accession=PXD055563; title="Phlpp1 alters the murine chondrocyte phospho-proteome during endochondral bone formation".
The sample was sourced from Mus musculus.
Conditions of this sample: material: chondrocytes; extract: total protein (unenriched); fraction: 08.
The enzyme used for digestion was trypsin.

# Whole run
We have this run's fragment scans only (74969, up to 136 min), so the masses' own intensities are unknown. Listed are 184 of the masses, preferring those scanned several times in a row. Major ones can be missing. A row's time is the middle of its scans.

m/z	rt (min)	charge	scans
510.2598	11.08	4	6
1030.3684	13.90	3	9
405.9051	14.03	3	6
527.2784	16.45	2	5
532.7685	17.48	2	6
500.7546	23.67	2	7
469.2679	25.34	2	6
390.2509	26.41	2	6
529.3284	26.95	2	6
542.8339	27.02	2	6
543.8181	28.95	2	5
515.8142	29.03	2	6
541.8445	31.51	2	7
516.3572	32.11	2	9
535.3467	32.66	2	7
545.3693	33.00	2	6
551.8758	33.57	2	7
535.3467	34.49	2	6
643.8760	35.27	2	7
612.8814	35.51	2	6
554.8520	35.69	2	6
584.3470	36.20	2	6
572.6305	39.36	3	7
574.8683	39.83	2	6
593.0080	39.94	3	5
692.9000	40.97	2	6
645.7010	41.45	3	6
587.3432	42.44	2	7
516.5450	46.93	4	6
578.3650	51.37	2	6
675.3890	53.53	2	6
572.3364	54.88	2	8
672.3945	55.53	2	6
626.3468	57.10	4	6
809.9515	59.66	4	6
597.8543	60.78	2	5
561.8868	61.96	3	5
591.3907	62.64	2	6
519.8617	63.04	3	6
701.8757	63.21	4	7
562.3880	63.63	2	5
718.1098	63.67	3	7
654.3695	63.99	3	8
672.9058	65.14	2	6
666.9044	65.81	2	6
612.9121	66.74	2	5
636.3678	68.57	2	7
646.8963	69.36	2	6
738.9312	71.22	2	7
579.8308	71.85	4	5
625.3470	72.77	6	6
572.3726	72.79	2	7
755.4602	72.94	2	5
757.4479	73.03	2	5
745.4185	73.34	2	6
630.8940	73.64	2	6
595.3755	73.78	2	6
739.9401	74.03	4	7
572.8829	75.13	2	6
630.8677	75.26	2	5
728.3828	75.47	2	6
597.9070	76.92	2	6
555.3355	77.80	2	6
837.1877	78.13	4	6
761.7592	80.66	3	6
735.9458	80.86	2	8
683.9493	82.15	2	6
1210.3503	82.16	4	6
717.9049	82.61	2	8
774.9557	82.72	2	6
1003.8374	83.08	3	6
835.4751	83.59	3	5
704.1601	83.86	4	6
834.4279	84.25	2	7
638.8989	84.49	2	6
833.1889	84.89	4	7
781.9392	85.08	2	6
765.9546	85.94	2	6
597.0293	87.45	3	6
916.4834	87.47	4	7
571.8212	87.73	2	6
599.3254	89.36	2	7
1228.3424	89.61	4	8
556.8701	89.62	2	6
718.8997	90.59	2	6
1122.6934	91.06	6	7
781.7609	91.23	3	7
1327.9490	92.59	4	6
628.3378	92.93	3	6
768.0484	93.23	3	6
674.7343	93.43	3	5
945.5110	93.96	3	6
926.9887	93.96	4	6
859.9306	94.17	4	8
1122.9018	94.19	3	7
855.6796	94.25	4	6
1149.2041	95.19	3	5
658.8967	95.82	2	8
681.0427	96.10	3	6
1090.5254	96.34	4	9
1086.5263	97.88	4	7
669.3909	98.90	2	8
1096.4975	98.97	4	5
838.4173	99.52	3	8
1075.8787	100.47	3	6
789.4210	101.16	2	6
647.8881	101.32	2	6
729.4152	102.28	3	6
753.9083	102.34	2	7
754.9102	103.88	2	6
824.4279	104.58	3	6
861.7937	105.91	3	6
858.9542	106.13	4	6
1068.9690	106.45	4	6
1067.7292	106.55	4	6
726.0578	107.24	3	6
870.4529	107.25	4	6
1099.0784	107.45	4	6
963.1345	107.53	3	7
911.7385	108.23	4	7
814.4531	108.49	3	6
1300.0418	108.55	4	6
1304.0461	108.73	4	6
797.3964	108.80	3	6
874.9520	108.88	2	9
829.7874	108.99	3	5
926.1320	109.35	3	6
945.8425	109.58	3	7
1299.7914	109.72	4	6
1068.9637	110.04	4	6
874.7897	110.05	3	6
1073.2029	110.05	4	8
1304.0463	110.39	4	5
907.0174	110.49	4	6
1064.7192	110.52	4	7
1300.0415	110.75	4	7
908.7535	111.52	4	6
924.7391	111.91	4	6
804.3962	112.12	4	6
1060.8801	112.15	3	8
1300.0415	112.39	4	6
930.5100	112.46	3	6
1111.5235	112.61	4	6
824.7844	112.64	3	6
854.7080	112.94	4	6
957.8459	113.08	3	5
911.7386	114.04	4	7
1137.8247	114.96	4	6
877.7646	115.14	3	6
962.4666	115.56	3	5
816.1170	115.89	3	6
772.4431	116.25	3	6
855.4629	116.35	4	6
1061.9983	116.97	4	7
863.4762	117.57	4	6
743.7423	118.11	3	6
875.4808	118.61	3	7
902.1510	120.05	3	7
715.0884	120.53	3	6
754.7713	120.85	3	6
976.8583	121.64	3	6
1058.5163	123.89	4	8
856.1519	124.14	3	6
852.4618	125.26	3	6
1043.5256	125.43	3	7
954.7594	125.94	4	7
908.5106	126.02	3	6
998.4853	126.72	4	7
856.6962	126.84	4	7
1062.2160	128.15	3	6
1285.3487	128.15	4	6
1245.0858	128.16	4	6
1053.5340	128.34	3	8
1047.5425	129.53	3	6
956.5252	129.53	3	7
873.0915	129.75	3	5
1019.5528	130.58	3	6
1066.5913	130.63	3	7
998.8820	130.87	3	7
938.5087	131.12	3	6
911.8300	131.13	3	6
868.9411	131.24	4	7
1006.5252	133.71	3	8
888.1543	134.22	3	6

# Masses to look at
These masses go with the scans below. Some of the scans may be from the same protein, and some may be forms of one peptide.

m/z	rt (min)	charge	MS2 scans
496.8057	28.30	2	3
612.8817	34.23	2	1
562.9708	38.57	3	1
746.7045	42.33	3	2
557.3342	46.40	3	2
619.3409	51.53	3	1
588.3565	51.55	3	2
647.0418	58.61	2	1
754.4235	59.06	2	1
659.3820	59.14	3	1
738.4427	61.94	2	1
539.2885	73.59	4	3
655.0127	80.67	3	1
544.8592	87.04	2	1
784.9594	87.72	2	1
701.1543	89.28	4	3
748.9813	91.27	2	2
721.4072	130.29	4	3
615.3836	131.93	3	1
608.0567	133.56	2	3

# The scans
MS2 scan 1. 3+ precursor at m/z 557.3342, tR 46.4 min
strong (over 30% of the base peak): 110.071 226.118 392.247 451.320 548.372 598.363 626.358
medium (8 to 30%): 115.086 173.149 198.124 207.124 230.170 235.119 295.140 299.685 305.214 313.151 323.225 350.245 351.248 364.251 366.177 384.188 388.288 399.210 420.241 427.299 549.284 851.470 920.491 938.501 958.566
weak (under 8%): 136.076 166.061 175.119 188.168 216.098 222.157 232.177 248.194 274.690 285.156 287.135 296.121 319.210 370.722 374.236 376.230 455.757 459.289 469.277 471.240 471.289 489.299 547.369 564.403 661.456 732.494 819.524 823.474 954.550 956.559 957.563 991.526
Peaks accounted for:
| m/z | ion |
|---|---|
| 451.320 | y1 |
| 548.372 | y2 |
| 274.690 | y2++ |
| 661.456 | y3 |
| 732.494 | y4 |
| 819.524 | y5 |
| 392.247 | b1 |
| 489.299 | b2 |
| 626.358 | b3 |
| 851.470 | b5 |
| 938.501 | b6 |
| 471.289 | b2-H2O |
| 920.491 | b6-H2O |
| 991.526 | b7-H2O |
| 364.251 | a1 |
| 598.363 | a3 |
| 823.474 | a5 |
| 198.124 | int PQ-CO |
| 207.124 | int PH-CO |
| 216.098 | int QS |
| 226.118 | int PQ |
| 235.119 | int PH |
| 287.135 | int QSA |
| 295.140 | int PQS-H2O |
| 313.151 | int PQS |
| 384.188 | int PQSA |
| 110.071 | Imm-H |
| 305.214 | tag ion |
First choice: [TMTpro]-SPHPQSALPK[TMTpro]
Posterior probability: 99%
Protein: Myb-binding protein 1A (Mybbp1a, Q7TPV4)

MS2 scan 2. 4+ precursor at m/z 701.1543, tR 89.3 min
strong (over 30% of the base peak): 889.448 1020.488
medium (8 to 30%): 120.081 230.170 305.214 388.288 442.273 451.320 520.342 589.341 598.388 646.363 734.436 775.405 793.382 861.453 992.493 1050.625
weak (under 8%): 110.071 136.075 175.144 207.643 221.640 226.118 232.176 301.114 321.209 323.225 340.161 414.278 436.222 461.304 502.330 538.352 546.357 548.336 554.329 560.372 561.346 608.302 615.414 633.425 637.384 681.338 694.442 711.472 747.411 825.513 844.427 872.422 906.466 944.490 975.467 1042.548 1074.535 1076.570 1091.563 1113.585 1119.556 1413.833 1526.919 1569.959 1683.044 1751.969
Peaks accounted for:
| m/z | ion |
|---|---|
| 451.320 | y1 |
| 598.388 | y2 |
| 711.472 | y3 |
| 825.513 | y4 |
| 1050.625 | y6 |
| 1569.959 | y8 |
| 1683.044 | y9 |
| 442.273 | b1 |
| 221.640 | b1++ |
| 589.341 | b2 |
| 646.363 | b3 |
| 775.405 | b4 |
| 889.448 | b5 |
| 1020.488 | b6 |
| 1119.556 | b7 |
| 1751.969 | b10 |
| 694.442 | y3-NH3 |
| 872.422 | b5-NH3 |
| 436.222 | b5-H2O++ |
| 414.278 | a1 |
| 561.346 | a2 |
| 747.411 | a4 |
| 861.453 | a5 |
| 992.493 | a6 |
| 1091.563 | a7 |
| 226.118 | int PQ |
| 301.114 | int GEN |
| 340.161 | int PQN |
| 502.330 | int SK[TMTpro]-H2O |
| 520.342 | int SK[TMTpro] |
| 615.414 | int ISK[TMTpro]-H2O |
| 633.425 | int ISK[TMTpro] |
| 110.071 | Imm-H |
| 120.081 | Imm-F |
| 305.214 | tag ion |
First choice: [TMTpro]-HFGENMVISK[TMTpro]PQNLFK[TMTpro]
Posterior probability: 99%
Protein: Myb-binding protein 1A (Mybbp1a, Q7TPV4)

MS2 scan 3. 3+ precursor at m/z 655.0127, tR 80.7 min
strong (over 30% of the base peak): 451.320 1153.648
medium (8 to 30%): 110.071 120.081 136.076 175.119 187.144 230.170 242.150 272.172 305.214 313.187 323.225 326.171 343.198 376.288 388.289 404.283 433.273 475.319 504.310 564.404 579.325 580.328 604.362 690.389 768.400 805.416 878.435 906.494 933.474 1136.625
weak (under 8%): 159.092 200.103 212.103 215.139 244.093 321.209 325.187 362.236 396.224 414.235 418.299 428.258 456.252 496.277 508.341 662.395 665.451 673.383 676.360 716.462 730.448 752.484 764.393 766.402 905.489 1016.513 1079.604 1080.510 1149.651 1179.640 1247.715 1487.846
Peaks accounted for:
| m/z | ion |
|---|---|
| 451.320 | y1 |
| 564.404 | y2 |
| 665.451 | y3 |
| 752.484 | y4 |
| 433.273 | b1 |
| 504.310 | b2 |
| 690.389 | b3 |
| 805.416 | b4 |
| 933.474 | b5 |
| 1080.510 | b6 |
| 1016.513 | b6-CH4SO |
| 662.395 | a3 |
| 159.092 | Imm-W |
| 305.214 | tag ion |
First choice: [TMTpro]-QAWDQM[Oxidation]MSTLK[TMTpro]
Posterior probability: 90%
Other candidates: [TMTpro]-QAWDQMM[Oxidation]STLK[TMTpro] (5%)
Protein: Myb-binding protein 1A (Mybbp1a, Q7TPV4)

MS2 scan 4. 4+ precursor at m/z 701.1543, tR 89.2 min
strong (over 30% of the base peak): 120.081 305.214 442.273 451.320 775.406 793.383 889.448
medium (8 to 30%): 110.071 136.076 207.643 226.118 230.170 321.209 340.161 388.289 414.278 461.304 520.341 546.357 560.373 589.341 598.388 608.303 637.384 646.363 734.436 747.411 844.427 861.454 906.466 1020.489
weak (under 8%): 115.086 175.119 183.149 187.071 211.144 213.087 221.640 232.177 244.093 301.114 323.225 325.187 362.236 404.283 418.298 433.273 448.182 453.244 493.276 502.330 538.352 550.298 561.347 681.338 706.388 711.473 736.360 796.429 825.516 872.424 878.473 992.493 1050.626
The same precursor as scan 2 and at about the same time. Shared peaks include scan 2's b4, b5, b6, y1, y2, y3, y4 and y6.
Peaks accounted for:
| m/z | ion |
|---|---|
| 451.320 | y1 |
| 598.388 | y2 |
| 711.473 | y3 |
| 825.516 | y4 |
| 1050.626 | y6 |
| 442.273 | b1 |
| 221.640 | b1++ |
| 589.341 | b2 |
| 646.363 | b3 |
| 775.406 | b4 |
| 889.448 | b5 |
| 1020.489 | b6 |
| 872.424 | b5-NH3 |
| 414.278 | a1 |
| 561.347 | a2 |
| 747.411 | a4 |
| 861.454 | a5 |
| 992.493 | a6 |
| 187.071 | int GE |
| 226.118 | int PQ |
| 244.093 | int EN |
| 301.114 | int GEN |
| 340.161 | int PQN |
| 448.182 | int FGEN |
| 453.244 | int PQNL |
| 502.330 | int SK[TMTpro]-H2O |
| 520.341 | int SK[TMTpro] |
| 110.071 | Imm-H |
| 120.081 | Imm-F |
| 305.214 | tag ion |
First choice: [TMTpro]-HFGENMVISK[TMTpro]PQNLFK[TMTpro]
Posterior probability: 99%
Protein: Myb-binding protein 1A (Mybbp1a, Q7TPV4)

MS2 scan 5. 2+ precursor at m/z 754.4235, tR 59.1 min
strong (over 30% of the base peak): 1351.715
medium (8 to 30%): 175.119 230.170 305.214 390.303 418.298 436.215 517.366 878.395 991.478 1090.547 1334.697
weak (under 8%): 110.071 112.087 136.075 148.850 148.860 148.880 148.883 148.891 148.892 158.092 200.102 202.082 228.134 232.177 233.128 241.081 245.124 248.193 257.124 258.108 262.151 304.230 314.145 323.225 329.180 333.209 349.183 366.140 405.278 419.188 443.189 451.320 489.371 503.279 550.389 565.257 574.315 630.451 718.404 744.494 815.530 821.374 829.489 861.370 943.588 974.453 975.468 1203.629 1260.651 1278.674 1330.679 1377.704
Peaks accounted for:
| m/z | ion |
|---|---|
| 175.119 | y1 |
| 262.151 | y2 |
| 349.183 | y3 |
| 436.215 | y4 |
| 565.257 | y5 |
| 821.374 | y8 |
| 878.395 | y9 |
| 991.478 | y10 |
| 1090.547 | y11 |
| 418.298 | b1 |
| 517.366 | b2 |
| 630.451 | b3 |
| 744.494 | b5 |
| 815.530 | b6 |
| 943.588 | b7 |
| 158.092 | y1-NH3 |
| 245.124 | y2-NH3 |
| 419.188 | y4-NH3 |
| 861.370 | y9-NH3 |
| 974.453 | y10-NH3 |
| 390.303 | a1 |
| 489.371 | a2 |
| 228.134 | int IGG |
| 257.124 | int GAQ |
| 314.145 | int GGAQ |
| 112.087 | Imm-R-NH3 |
| 305.214 | tag ion |
First choice: [TMTpro]-LVIGGAQESSSR
Posterior probability: 99%
Protein: Phostensin (Ppp1r18, Q8BQ30)

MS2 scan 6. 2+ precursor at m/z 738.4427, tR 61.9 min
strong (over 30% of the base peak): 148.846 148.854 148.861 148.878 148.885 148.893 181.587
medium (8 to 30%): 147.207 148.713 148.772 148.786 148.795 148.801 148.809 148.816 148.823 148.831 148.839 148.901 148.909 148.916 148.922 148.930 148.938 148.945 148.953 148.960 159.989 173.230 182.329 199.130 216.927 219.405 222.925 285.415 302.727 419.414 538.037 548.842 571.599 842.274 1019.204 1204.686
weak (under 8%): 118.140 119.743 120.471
Peaks accounted for: none
First choice: unknown

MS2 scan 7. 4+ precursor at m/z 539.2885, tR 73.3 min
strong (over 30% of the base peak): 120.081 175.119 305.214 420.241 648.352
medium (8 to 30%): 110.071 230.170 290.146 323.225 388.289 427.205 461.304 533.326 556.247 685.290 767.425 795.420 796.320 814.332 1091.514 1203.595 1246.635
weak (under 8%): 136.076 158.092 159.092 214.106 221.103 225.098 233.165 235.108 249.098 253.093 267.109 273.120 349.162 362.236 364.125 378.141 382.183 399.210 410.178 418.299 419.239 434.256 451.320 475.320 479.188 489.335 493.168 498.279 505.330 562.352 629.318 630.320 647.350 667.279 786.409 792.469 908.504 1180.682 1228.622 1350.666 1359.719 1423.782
Peaks accounted for:
| m/z | ion |
|---|---|
| 175.119 | y1 |
| 290.146 | y2 |
| 427.205 | y3 |
| 214.106 | y3++ |
| 556.247 | y4 |
| 685.290 | y5 |
| 814.332 | y6 |
| 1246.635 | y7 |
| 1359.719 | y8 |
| 420.241 | b1 |
| 533.326 | b2 |
| 648.352 | b3 |
| 795.420 | b4 |
| 908.504 | b5 |
| 158.092 | y1-NH3 |
| 273.120 | y2-NH3 |
| 410.178 | y3-NH3 |
| 667.279 | y5-H2O |
| 796.320 | y6-H2O |
| 1228.622 | y7-H2O |
| 505.330 | a2 |
| 767.425 | a4 |
| 225.098 | int HD-CO |
| 249.098 | int EH-H2O |
| 253.093 | int HD |
| 267.109 | int EH |
| 562.352 | int K[TMTpro]E |
| 110.071 | Imm-H |
| 120.081 | Imm-F |
| 305.214 | tag ion |
First choice: [TMTpro]-DIDFLK[TMTpro]EEEHDR
Posterior probability: 99%
Protein: Inosine-5'-monophosphate dehydrogenase 2 (Impdh2, P24547)

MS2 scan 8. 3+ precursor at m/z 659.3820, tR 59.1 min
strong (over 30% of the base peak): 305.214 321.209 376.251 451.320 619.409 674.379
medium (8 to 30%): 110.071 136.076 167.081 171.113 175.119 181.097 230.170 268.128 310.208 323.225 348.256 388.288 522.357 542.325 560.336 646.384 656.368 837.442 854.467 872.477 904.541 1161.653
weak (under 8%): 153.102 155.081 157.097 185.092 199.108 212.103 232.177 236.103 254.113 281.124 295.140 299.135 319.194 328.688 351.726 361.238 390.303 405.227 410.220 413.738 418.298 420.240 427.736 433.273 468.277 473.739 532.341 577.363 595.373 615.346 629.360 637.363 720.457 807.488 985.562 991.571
Peaks accounted for:
| m/z | ion |
|---|---|
| 451.320 | y1 |
| 522.357 | y2 |
| 619.409 | y3 |
| 310.208 | y3++ |
| 720.457 | y4 |
| 807.488 | y5 |
| 904.541 | y6 |
| 991.571 | y7 |
| 376.251 | b1 |
| 560.336 | b3 |
| 674.379 | b4 |
| 872.477 | b6 |
| 985.562 | b7 |
| 351.726 | y4-H2O++ |
| 542.325 | b3-H2O |
| 656.368 | b4-H2O |
| 854.467 | b6-H2O |
| 348.256 | a1 |
| 532.341 | a3 |
| 646.384 | a4 |
| 157.097 | int PS-CO |
| 167.081 | int PS-H2O |
| 171.113 | int PT-CO |
| 181.097 | int PT-H2O |
| 185.092 | int PS |
| 199.108 | int PT |
| 212.103 | int NP |
| 281.124 | int PSN-H2O |
| 299.135 | int PSN |
| 305.214 | tag ion |
First choice: [TMTpro]-APSNPTLSPSTPAK[TMTpro]
Posterior probability: 99%
Protein: Myb-binding protein 1A (Mybbp1a, Q7TPV4)

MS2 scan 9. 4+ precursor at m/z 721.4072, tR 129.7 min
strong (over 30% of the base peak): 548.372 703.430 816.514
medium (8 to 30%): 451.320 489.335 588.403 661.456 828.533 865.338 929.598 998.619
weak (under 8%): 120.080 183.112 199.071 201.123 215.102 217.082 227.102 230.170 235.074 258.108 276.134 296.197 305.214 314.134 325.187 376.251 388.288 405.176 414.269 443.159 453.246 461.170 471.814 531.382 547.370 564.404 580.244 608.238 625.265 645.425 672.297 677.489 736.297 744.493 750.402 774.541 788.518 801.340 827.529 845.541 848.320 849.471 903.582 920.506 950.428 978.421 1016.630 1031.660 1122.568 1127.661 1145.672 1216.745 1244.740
Peaks accounted for:
| m/z | ion |
|---|---|
| 451.320 | y1 |
| 548.372 | y2 |
| 661.456 | y3 |
| 774.541 | y4 |
| 903.582 | y5 |
| 376.251 | b1 |
| 489.335 | b2 |
| 588.403 | b3 |
| 703.430 | b4 |
| 816.514 | b5 |
| 929.598 | b6 |
| 1016.630 | b7 |
| 1145.672 | b8 |
| 1244.740 | b9 |
| 998.619 | b7-H2O |
| 1127.661 | b8-H2O |
| 788.518 | a5 |
| 1216.745 | a9 |
| 183.112 | int LS-H2O |
| 199.071 | int SE-H2O |
| 201.123 | int LS |
| 215.102 | int VD |
| 217.082 | int SE |
| 227.102 | int PE |
| 235.074 | int SM[Oxidation] |
| 258.108 | int QE |
| 276.134 | int FQ |
| 314.134 | int PES |
| 405.176 | int FQE |
| 461.170 | int PESM[Oxidation] |
| 608.238 | int PESM[Oxidation]F |
| 736.297 | int PESM[Oxidation]FQ |
| 120.080 | Imm-F |
| 305.214 | tag ion |
First choice: [TMTpro]-ALVDILSEVPESM[Oxidation]FQEILPK[TMTpro]
Posterior probability: 99%
Protein: Myb-binding protein 1A (Mybbp1a, Q7TPV4)

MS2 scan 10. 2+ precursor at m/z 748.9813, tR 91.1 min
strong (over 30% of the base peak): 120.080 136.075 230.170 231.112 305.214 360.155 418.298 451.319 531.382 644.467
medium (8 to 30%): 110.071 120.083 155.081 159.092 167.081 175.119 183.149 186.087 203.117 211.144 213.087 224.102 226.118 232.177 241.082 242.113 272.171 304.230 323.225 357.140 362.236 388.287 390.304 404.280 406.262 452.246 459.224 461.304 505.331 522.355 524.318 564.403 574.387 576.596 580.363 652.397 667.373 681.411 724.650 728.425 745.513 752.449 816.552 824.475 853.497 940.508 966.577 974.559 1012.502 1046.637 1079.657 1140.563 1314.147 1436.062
Peaks accounted for:
| m/z | ion |
|---|---|
| 451.319 | y1 |
| 580.363 | y2 |
| 681.411 | y3 |
| 752.449 | y4 |
| 853.497 | y5 |
| 966.577 | y6 |
| 1079.657 | y7 |
| 418.298 | b1 |
| 531.382 | b2 |
| 644.467 | b3 |
| 745.513 | b4 |
| 816.552 | b5 |
| 1046.637 | b7 |
| 390.304 | a1 |
| 305.214 | tag ion |
First choice: [TMTpro]-LLLTATEK[TMTpro]
Posterior probability: 99%
Protein: tRNA methyltransferase 10 homolog C (Trmt10c, Q3UFY8)

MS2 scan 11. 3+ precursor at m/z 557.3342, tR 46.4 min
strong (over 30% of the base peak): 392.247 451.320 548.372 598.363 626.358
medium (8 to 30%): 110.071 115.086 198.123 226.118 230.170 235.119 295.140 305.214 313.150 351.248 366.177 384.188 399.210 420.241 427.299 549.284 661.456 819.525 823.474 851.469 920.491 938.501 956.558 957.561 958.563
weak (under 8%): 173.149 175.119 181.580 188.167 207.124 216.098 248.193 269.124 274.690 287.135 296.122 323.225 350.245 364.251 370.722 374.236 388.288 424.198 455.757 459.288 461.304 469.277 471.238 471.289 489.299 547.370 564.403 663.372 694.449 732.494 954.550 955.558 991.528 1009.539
The same precursor as scan 1 and at about the same time. Shared peaks include that scan's b5, b6, y1, y2, y2++, y3, y4 and y5.
Peaks accounted for:
| m/z | ion |
|---|---|
| 451.320 | y1 |
| 548.372 | y2 |
| 274.690 | y2++ |
| 661.456 | y3 |
| 732.494 | y4 |
| 819.525 | y5 |
| 392.247 | b1 |
| 489.299 | b2 |
| 626.358 | b3 |
| 851.469 | b5 |
| 938.501 | b6 |
| 1009.539 | b7 |
| 471.289 | b2-H2O |
| 920.491 | b6-H2O |
| 991.528 | b7-H2O |
| 364.251 | a1 |
| 461.304 | a2 |
| 598.363 | a3 |
| 823.474 | a5 |
| 198.123 | int PQ-CO |
| 207.124 | int PH-CO |
| 216.098 | int QS |
| 226.118 | int PQ |
| 235.119 | int PH |
| 269.124 | int QSA-H2O |
| 287.135 | int QSA |
| 295.140 | int PQS-H2O |
| 313.150 | int PQS |
| 384.188 | int PQSA |
| 110.071 | Imm-H |
| 305.214 | tag ion |
First choice: [TMTpro]-SPHPQSALPK[TMTpro]
Posterior probability: 99%
Protein: Myb-binding protein 1A (Mybbp1a, Q7TPV4)

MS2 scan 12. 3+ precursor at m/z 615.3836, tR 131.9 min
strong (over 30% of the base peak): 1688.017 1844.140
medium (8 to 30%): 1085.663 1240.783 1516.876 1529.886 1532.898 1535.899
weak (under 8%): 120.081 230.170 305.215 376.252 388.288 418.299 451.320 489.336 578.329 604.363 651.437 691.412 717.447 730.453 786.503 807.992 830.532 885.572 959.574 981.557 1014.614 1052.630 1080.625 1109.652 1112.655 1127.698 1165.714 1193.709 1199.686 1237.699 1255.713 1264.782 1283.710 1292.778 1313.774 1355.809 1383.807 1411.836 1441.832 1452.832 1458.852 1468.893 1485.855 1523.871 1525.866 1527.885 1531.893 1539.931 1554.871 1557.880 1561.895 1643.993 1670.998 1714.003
Peaks accounted for:
| m/z | ion |
|---|---|
| 451.320 | y1 |
| 651.437 | y3 |
| 1014.614 | y6 |
| 1127.698 | y7 |
| 1240.783 | y8 |
| 1355.809 | y9 |
| 1468.893 | y10 |
| 376.252 | b1 |
| 489.336 | b2 |
| 604.363 | b3 |
| 717.447 | b4 |
| 830.532 | b5 |
| 981.557 | b6 |
| 1080.625 | b7 |
| 1193.709 | b8 |
| 1292.778 | b9 |
| 1052.630 | a7 |
| 1165.714 | a8 |
| 1264.782 | a9 |
| 1844.140 | parent |
| 305.215 | tag ion |
First choice: [TMTpro]-ALDLIEVLVTK[TMTpro], carrying a sodium ion in place of a proton (+21.982 Da) at an undetermined site
Posterior probability: 40%
Protein: Myb-binding protein 1A (Mybbp1a, Q7TPV4), if the peptide is right

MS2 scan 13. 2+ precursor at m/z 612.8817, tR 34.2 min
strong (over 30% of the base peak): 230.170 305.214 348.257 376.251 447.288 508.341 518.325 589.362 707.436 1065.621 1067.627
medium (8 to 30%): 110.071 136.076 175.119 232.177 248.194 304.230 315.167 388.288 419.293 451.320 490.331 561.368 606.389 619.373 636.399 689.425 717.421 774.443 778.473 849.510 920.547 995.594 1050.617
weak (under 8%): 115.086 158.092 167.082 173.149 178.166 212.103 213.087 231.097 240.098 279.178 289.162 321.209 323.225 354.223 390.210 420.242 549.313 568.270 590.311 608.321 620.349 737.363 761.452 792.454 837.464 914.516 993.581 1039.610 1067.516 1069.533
Peaks accounted for:
| m/z | ion |
|---|---|
| 451.320 | y1 |
| 508.341 | y2 |
| 636.399 | y4 |
| 707.436 | y5 |
| 354.223 | y5++ |
| 778.473 | y6 |
| 849.510 | y7 |
| 376.251 | b1 |
| 447.288 | b2 |
| 518.325 | b3 |
| 589.362 | b4 |
| 717.421 | b6 |
| 774.443 | b7 |
| 619.373 | y4-NH3 |
| 761.452 | y6-NH3 |
| 348.257 | a1 |
| 419.293 | a2 |
| 490.331 | a3 |
| 561.368 | a4 |
| 689.425 | a6 |
| 305.214 | tag ion |
First choice: [TMTpro]-AAAAAGGK[TMTpro]
Posterior probability: 99%
Protein: BAH and coiled-coil domain-containing protein 1 (Bahcc1, Q3UHR0) (or a close relative)

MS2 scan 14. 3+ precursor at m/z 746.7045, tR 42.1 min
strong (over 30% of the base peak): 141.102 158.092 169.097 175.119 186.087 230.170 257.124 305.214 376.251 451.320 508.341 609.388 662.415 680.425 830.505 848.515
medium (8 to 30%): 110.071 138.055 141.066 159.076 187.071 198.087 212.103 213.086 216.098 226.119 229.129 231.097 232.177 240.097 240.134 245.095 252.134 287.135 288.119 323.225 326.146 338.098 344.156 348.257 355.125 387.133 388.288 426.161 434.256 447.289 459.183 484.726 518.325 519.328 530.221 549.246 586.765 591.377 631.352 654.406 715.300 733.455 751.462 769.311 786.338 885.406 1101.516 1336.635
Peaks accounted for:
| m/z | ion |
|---|---|
| 451.320 | y1 |
| 508.341 | y2 |
| 609.388 | y3 |
| 680.425 | y4 |
| 751.462 | y5 |
| 848.515 | y6 |
| 186.087 | b2 |
| 257.124 | b3 |
| 344.156 | b4 |
| 715.300 | b7 |
| 786.338 | b8 |
| 885.406 | b9 |
| 591.377 | y3-H2O |
| 662.415 | y4-H2O |
| 733.455 | y5-H2O |
| 830.505 | y6-H2O |
| 240.097 | b3-NH3 |
| 326.146 | b4-H2O |
| 769.311 | b8-NH3 |
| 158.092 | a2 |
| 229.129 | a3 |
| 141.066 | int AS-H2O |
| 141.102 | int PA-CO |
| 159.076 | int AS |
| 169.097 | int PA |
| 187.071 | int DA |
| 198.087 | int SQ-H2O |
| 213.086 | int TE-H2O |
| 216.098 | int SQ |
| 231.097 | int TE |
| 240.134 | int PAA |
| 245.095 | int M[Oxidation]P |
| 287.135 | int ASQ |
| 288.119 | int TEG |
| 459.183 | int SQQD |
| 305.214 | tag ion |
First choice: NAASQQDAVTEGAM[Oxidation]PAATGK[TMTpro]
Posterior probability: 99%
Protein: Myb-binding protein 1A (Mybbp1a, Q7TPV4)

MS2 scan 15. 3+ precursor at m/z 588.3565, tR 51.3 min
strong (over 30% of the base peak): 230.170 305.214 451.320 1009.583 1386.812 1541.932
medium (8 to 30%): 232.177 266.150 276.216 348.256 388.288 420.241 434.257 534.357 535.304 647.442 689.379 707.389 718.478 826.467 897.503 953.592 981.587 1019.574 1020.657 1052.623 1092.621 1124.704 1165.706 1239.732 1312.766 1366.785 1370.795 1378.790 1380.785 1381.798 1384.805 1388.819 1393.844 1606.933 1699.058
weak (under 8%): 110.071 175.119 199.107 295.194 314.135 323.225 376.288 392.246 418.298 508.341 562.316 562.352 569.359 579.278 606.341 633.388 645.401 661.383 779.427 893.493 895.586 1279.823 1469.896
Peaks accounted for:
| m/z | ion |
|---|---|
| 451.320 | y1 |
| 420.241 | b1 |
| 981.587 | b3 |
| 1052.623 | b4 |
| 1165.706 | b5 |
| 534.357 | y2-CH4SO |
| 647.442 | y3-CH4SO |
| 718.478 | y4-CH4SO |
| 1279.823 | y6-CH4SO |
| 392.246 | a1 |
| 953.592 | a3 |
| 305.214 | tag ion |
First choice: [TMTpro]-DK[TMTpro]EALM[Oxidation]K[TMTpro]
Posterior probability: 98%
Protein: Myb-binding protein 1A (Mybbp1a, Q7TPV4)

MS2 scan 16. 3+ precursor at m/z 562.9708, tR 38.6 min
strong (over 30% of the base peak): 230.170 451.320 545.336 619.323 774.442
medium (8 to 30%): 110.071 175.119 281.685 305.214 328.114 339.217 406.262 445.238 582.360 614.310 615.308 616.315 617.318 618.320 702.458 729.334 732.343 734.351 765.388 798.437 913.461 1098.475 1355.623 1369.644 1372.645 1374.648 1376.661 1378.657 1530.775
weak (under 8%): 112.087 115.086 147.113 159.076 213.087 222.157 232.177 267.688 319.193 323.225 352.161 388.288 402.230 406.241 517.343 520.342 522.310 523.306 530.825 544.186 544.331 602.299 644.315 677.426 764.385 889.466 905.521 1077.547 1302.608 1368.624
Peaks accounted for:
| m/z | ion |
|---|---|
| 451.320 | y1 |
| 582.360 | y2 |
| 798.437 | y4 |
| 913.461 | y5 |
| 406.262 | b1 |
| 281.685 | b2++ |
| 774.442 | b4 |
| 889.466 | b5 |
| 445.238 | b5++ |
| 545.336 | b2-NH3 |
| 328.114 | int PN[Deamidated]D |
| 544.186 | int PN[Deamidated]DSE |
| 112.087 | Imm-R-NH3 |
| 305.214 | tag ion |
First choice: [TMTpro]-TRPN[Deamidated]DSEMK[TMTpro]
Posterior probability: 99%
Protein: Myb-binding protein 1A (Mybbp1a, Q7TPV4)

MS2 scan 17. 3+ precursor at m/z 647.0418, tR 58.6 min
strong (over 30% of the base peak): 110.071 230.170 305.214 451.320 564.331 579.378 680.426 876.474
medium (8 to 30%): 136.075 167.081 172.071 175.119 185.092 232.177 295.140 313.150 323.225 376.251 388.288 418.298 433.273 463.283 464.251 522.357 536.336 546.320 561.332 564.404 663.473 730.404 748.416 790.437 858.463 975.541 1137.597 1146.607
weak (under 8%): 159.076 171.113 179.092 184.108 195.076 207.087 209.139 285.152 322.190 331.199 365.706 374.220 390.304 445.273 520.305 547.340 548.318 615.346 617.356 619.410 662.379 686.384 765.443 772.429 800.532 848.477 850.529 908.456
Peaks accounted for:
| m/z | ion |
|---|---|
| 451.320 | y1 |
| 522.357 | y2 |
| 579.378 | y3 |
| 680.426 | y4 |
| 850.529 | y6 |
| 376.251 | b1 |
| 463.283 | b2 |
| 564.331 | b3 |
| 748.416 | b5 |
| 876.474 | b6 |
| 975.541 | b7 |
| 1146.607 | b9 |
| 445.273 | b2-H2O |
| 546.320 | b3-H2O |
| 730.404 | b5-H2O |
| 858.463 | b6-H2O |
| 536.336 | a3 |
| 848.477 | a6 |
| 159.076 | int TG |
| 167.081 | int PS-H2O |
| 171.113 | int GI |
| 172.071 | int NG |
| 185.092 | int PS |
| 295.140 | int PSQ-H2O |
| 313.150 | int PSQ |
| 305.214 | tag ion |
First choice: [TMTpro]-ASTPSQVNGITGAK[TMTpro]
Posterior probability: 99%
Protein: Myb-binding protein 1A (Mybbp1a, Q7TPV4)

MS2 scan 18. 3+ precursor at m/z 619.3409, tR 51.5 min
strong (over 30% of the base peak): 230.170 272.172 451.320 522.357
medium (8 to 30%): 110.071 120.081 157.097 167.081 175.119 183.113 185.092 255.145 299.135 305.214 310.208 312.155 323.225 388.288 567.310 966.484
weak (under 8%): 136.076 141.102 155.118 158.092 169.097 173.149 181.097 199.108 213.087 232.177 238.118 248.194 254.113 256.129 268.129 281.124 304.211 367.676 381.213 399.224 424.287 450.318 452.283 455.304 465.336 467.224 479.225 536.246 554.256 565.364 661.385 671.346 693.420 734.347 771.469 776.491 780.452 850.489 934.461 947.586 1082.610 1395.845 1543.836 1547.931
Relative to scan 8, this peptide measures about 120.12 Da lighter. Recurring here: that scan's y1, y2 and y3++. Shifted by that mass: scan 8's b1 to 256.129 (b3 here), b4 to 554.256 (b6 here).
Peaks accounted for:
| m/z | ion |
|---|---|
| 451.320 | y1 |
| 522.357 | y2 |
| 310.208 | y3++ |
| 185.092 | b2 |
| 256.129 | b3 |
| 554.256 | b6 |
| 167.081 | b2-H2O |
| 238.118 | b3-H2O |
| 536.246 | b6-H2O |
| 734.347 | b8-H2O |
| 934.461 | b10-H2O |
| 157.097 | a2 |
| 281.124 | int PSN-H2O |
| 299.135 | int PSN |
| 399.224 | int PTLS |
| 467.224 | int PAPSN |
| 305.214 | tag ion |
First choice: SPAPSNPTLSPSTPAK[TMTpro]
Posterior probability: 90%
Protein: Myb-binding protein 1A (Mybbp1a, Q7TPV4)

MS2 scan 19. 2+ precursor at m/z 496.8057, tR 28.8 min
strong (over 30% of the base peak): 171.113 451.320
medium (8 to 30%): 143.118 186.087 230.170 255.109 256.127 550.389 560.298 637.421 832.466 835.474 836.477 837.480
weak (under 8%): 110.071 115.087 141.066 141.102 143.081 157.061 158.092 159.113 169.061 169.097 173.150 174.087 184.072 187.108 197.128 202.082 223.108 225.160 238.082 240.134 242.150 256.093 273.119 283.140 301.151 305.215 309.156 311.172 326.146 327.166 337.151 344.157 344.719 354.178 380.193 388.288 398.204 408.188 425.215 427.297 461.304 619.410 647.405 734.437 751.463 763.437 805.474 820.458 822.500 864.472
Peaks accounted for:
| m/z | ion |
|---|---|
| 451.320 | y1 |
| 550.389 | y2 |
| 637.421 | y3 |
| 751.463 | y4 |
| 822.500 | y5 |
| 171.113 | b2 |
| 242.150 | b3 |
| 619.410 | y3-H2O |
| 734.437 | y4-NH3 |
| 805.474 | y5-NH3 |
| 425.215 | b5-H2O |
| 143.118 | a2 |
| 115.087 | int AA-CO |
| 143.081 | int AA |
| 158.092 | int AN-CO |
| 159.113 | int SV-CO |
| 169.097 | int SV-H2O |
| 174.087 | int NS-CO |
| 184.072 | int NS-H2O |
| 186.087 | int AN |
| 187.108 | int SV |
| 202.082 | int NS |
| 255.109 | int ANS-H2O |
| 273.119 | int ANS |
| 283.140 | int NSV-H2O |
| 301.151 | int NSV |
| 344.157 | int AANS |
| 305.215 | tag ion |
First choice: VAANSVK[TMTpro]
Posterior probability: 99%
Protein: Myb-binding protein 1A (Mybbp1a, Q7TPV4)

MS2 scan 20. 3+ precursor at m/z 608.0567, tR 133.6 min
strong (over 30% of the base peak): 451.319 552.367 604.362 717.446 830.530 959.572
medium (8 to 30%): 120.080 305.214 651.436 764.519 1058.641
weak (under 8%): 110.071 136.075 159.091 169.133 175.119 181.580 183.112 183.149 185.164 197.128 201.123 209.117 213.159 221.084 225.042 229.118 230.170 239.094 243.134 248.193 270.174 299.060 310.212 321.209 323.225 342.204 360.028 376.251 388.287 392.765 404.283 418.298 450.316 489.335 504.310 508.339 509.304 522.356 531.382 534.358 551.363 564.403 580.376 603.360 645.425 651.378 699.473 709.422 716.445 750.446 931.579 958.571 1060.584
Peaks accounted for:
| m/z | ion |
|---|---|
| 451.319 | y1 |
| 552.367 | y2 |
| 651.436 | y3 |
| 764.519 | y4 |
| 376.251 | b1 |
| 489.335 | b2 |
| 604.362 | b3 |
| 717.446 | b4 |
| 830.530 | b5 |
| 959.572 | b6 |
| 1058.641 | b7 |
| 534.358 | y2-H2O |
| 931.579 | a6 |
| 183.112 | int VT-H2O |
| 185.164 | int VL-CO |
| 201.123 | int VT |
| 213.159 | int VL |
| 229.118 | int LD |
| 243.134 | int IE |
| 342.204 | int LDL |
| 305.214 | tag ion |
First choice: [TMTpro]-ALDLIEVLVTK[TMTpro]
Posterior probability: 99%
Protein: Myb-binding protein 1A (Mybbp1a, Q7TPV4)

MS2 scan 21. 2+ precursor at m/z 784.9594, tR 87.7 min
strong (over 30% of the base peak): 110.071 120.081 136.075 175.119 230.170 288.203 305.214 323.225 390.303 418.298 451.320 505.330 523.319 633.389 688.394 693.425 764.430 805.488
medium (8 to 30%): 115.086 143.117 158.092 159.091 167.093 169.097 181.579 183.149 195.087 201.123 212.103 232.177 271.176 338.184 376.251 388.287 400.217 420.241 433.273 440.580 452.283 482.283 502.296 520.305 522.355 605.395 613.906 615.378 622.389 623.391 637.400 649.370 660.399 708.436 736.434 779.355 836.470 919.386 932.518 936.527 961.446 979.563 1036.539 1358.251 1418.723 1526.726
Peaks accounted for:
| m/z | ion |
|---|---|
| 451.320 | y1 |
| 637.400 | y2 |
| 708.436 | y3 |
| 805.488 | y4 |
| 936.527 | y5 |
| 418.298 | b1 |
| 505.330 | b2 |
| 633.389 | b3 |
| 764.430 | b4 |
| 932.518 | b6 |
| 615.378 | b3-H2O |
| 390.303 | a1 |
| 605.395 | a3 |
| 736.434 | a4 |
| 159.091 | Imm-W |
| 305.214 | tag ion |
First choice: [TMTpro]-LSQMPAWK[TMTpro]
Posterior probability: 99%
Protein: Phostensin (Ppp1r18, Q8BQ30)

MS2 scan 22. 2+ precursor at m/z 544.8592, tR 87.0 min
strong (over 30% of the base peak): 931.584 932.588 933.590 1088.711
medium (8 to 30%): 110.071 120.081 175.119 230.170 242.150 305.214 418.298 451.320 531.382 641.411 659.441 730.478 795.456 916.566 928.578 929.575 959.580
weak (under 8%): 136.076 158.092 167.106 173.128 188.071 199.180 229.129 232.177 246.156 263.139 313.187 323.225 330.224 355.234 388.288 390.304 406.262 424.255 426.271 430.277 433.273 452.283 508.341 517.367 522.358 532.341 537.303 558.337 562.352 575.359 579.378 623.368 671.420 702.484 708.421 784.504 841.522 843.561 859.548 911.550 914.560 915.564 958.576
Peaks accounted for:
| m/z | ion |
|---|---|
| 175.119 | y1 |
| 246.156 | y2 |
| 430.277 | y4 |
| 558.337 | y5 |
| 671.420 | y6 |
| 418.298 | b1 |
| 531.382 | b2 |
| 659.441 | b3 |
| 730.478 | b4 |
| 843.561 | b5 |
| 158.092 | y1-NH3 |
| 229.129 | y2-NH3 |
| 390.304 | a1 |
| 702.484 | a4 |
| 1088.711 | parent |
| 305.214 | tag ion |
First choice: [TMTpro]-LLQAIAR
Posterior probability: 85%
Other candidates: [TMTpro]-LLQALAR (10%)
Protein: Solute carrier family 12 member 7 (Slc12a7, Q9WVL3) (or a close relative)

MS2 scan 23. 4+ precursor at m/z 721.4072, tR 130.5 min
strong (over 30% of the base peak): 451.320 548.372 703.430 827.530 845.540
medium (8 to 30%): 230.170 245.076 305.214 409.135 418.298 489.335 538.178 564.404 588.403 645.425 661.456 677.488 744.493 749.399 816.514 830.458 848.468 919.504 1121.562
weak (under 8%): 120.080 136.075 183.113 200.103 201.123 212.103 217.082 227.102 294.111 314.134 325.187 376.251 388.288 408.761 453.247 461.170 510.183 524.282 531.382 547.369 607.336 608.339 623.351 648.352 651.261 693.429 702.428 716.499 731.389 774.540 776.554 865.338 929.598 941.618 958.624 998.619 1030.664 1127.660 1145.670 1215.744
Same precursor as scan 9. The peaks in common include that scan's b4, b5, b6, b8, y1, y2, y3 and y4.
Peaks accounted for:
| m/z | ion |
|---|---|
| 451.320 | y1 |
| 548.372 | y2 |
| 661.456 | y3 |
| 774.540 | y4 |
| 376.251 | b1 |
| 489.335 | b2 |
| 588.403 | b3 |
| 703.430 | b4 |
| 816.514 | b5 |
| 929.598 | b6 |
| 1145.670 | b8 |
| 998.619 | b7-H2O |
| 1127.660 | b8-H2O |
| 183.113 | int LS-H2O |
| 201.123 | int LS |
| 217.082 | int SE |
| 227.102 | int PE |
| 314.134 | int PES |
| 461.170 | int PESM[Oxidation] |
| 120.080 | Imm-F |
| 305.214 | tag ion |
First choice: [TMTpro]-ALVDILSEVPESM[Oxidation]FQEILPK[TMTpro]
Posterior probability: 99%
Protein: Myb-binding protein 1A (Mybbp1a, Q7TPV4)
Apparently also in the isolation window: [TMTpro]-DLDTVASDMMVLLK[TMTpro]/3 at m/z 720.40, with y2 564.404, b3 648.352, y3 677.488, b4 749.399, y4 776.554, b5 848.468, b6 919.504, b8 1121.562

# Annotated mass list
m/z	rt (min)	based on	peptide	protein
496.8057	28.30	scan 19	VAANSVK[TMTpro]	Mybbp1a
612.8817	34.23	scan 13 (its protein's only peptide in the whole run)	[TMTpro]-AAAAAGGK[TMTpro]	Bahcc1 (or a close relative) (rests on one peptide)
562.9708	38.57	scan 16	[TMTpro]-TRPN[Deamidated]DSEMK[TMTpro]	Mybbp1a
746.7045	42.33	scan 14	NAASQQDAVTEGAM[Oxidation]PAATGK[TMTpro]	Mybbp1a
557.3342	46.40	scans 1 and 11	[TMTpro]-SPHPQSALPK[TMTpro]	Mybbp1a
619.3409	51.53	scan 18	SPAPSNPTLSPSTPAK[TMTpro]	Mybbp1a
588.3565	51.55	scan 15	[TMTpro]-DK[TMTpro]EALM[Oxidation]K[TMTpro]	Mybbp1a
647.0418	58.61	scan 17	[TMTpro]-ASTPSQVNGITGAK[TMTpro]	Mybbp1a
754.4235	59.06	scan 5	[TMTpro]-LVIGGAQESSSR	Ppp1r18
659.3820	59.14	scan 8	[TMTpro]-APSNPTLSPSTPAK[TMTpro]	Mybbp1a
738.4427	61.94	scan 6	not assigned	-
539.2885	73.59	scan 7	[TMTpro]-DIDFLK[TMTpro]EEEHDR	Impdh2
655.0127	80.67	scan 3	[TMTpro]-QAWDQM[Oxidation]MSTLK[TMTpro] (site uncertain)	Mybbp1a
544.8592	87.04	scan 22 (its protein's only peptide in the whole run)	[TMTpro]-LLQAIAR	Slc12a7 (or a close relative) (rests on one peptide)
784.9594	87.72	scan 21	[TMTpro]-LSQMPAWK[TMTpro]	Ppp1r18
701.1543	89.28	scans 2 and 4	[TMTpro]-HFGENMVISK[TMTpro]PQNLFK[TMTpro]	Mybbp1a
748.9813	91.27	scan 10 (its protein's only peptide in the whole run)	[TMTpro]-LLLTATEK[TMTpro]	Trmt10c (rests on one peptide)
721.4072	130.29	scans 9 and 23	[TMTpro]-ALVDILSEVPESM[Oxidation]FQEILPK[TMTpro]	Mybbp1a
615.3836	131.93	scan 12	[TMTpro]-ALDLIEVLVTK[TMTpro] and a sodium ion in place of a proton (+21.982 Da), position not fixed by the fragments (only a guess)	Mybbp1a, if the peptide is right
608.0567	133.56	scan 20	[TMTpro]-ALDLIEVLVTK[TMTpro]	Mybbp1a

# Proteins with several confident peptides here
- Scans 1, 2, 3, 4, 8, 9, 11, 14, 15, 16, 17, 18, 19, 20 and 23: 12 peptides of Myb-binding protein 1A (Mybbp1a, Q7TPV4). These scans cover residues 61-69, 150-156, 178-197, 251-257, 330-345, 569-579, 827-837, 1195-1214, 1230-1259 and 1303-1312 of its 1344 residues. Scan 12 may belong here too.
- Scans 5 and 21: 2 peptides of Phostensin (Ppp1r18, Q8BQ30). These scans cover residues 33-40 and 155-166 of its 594 residues.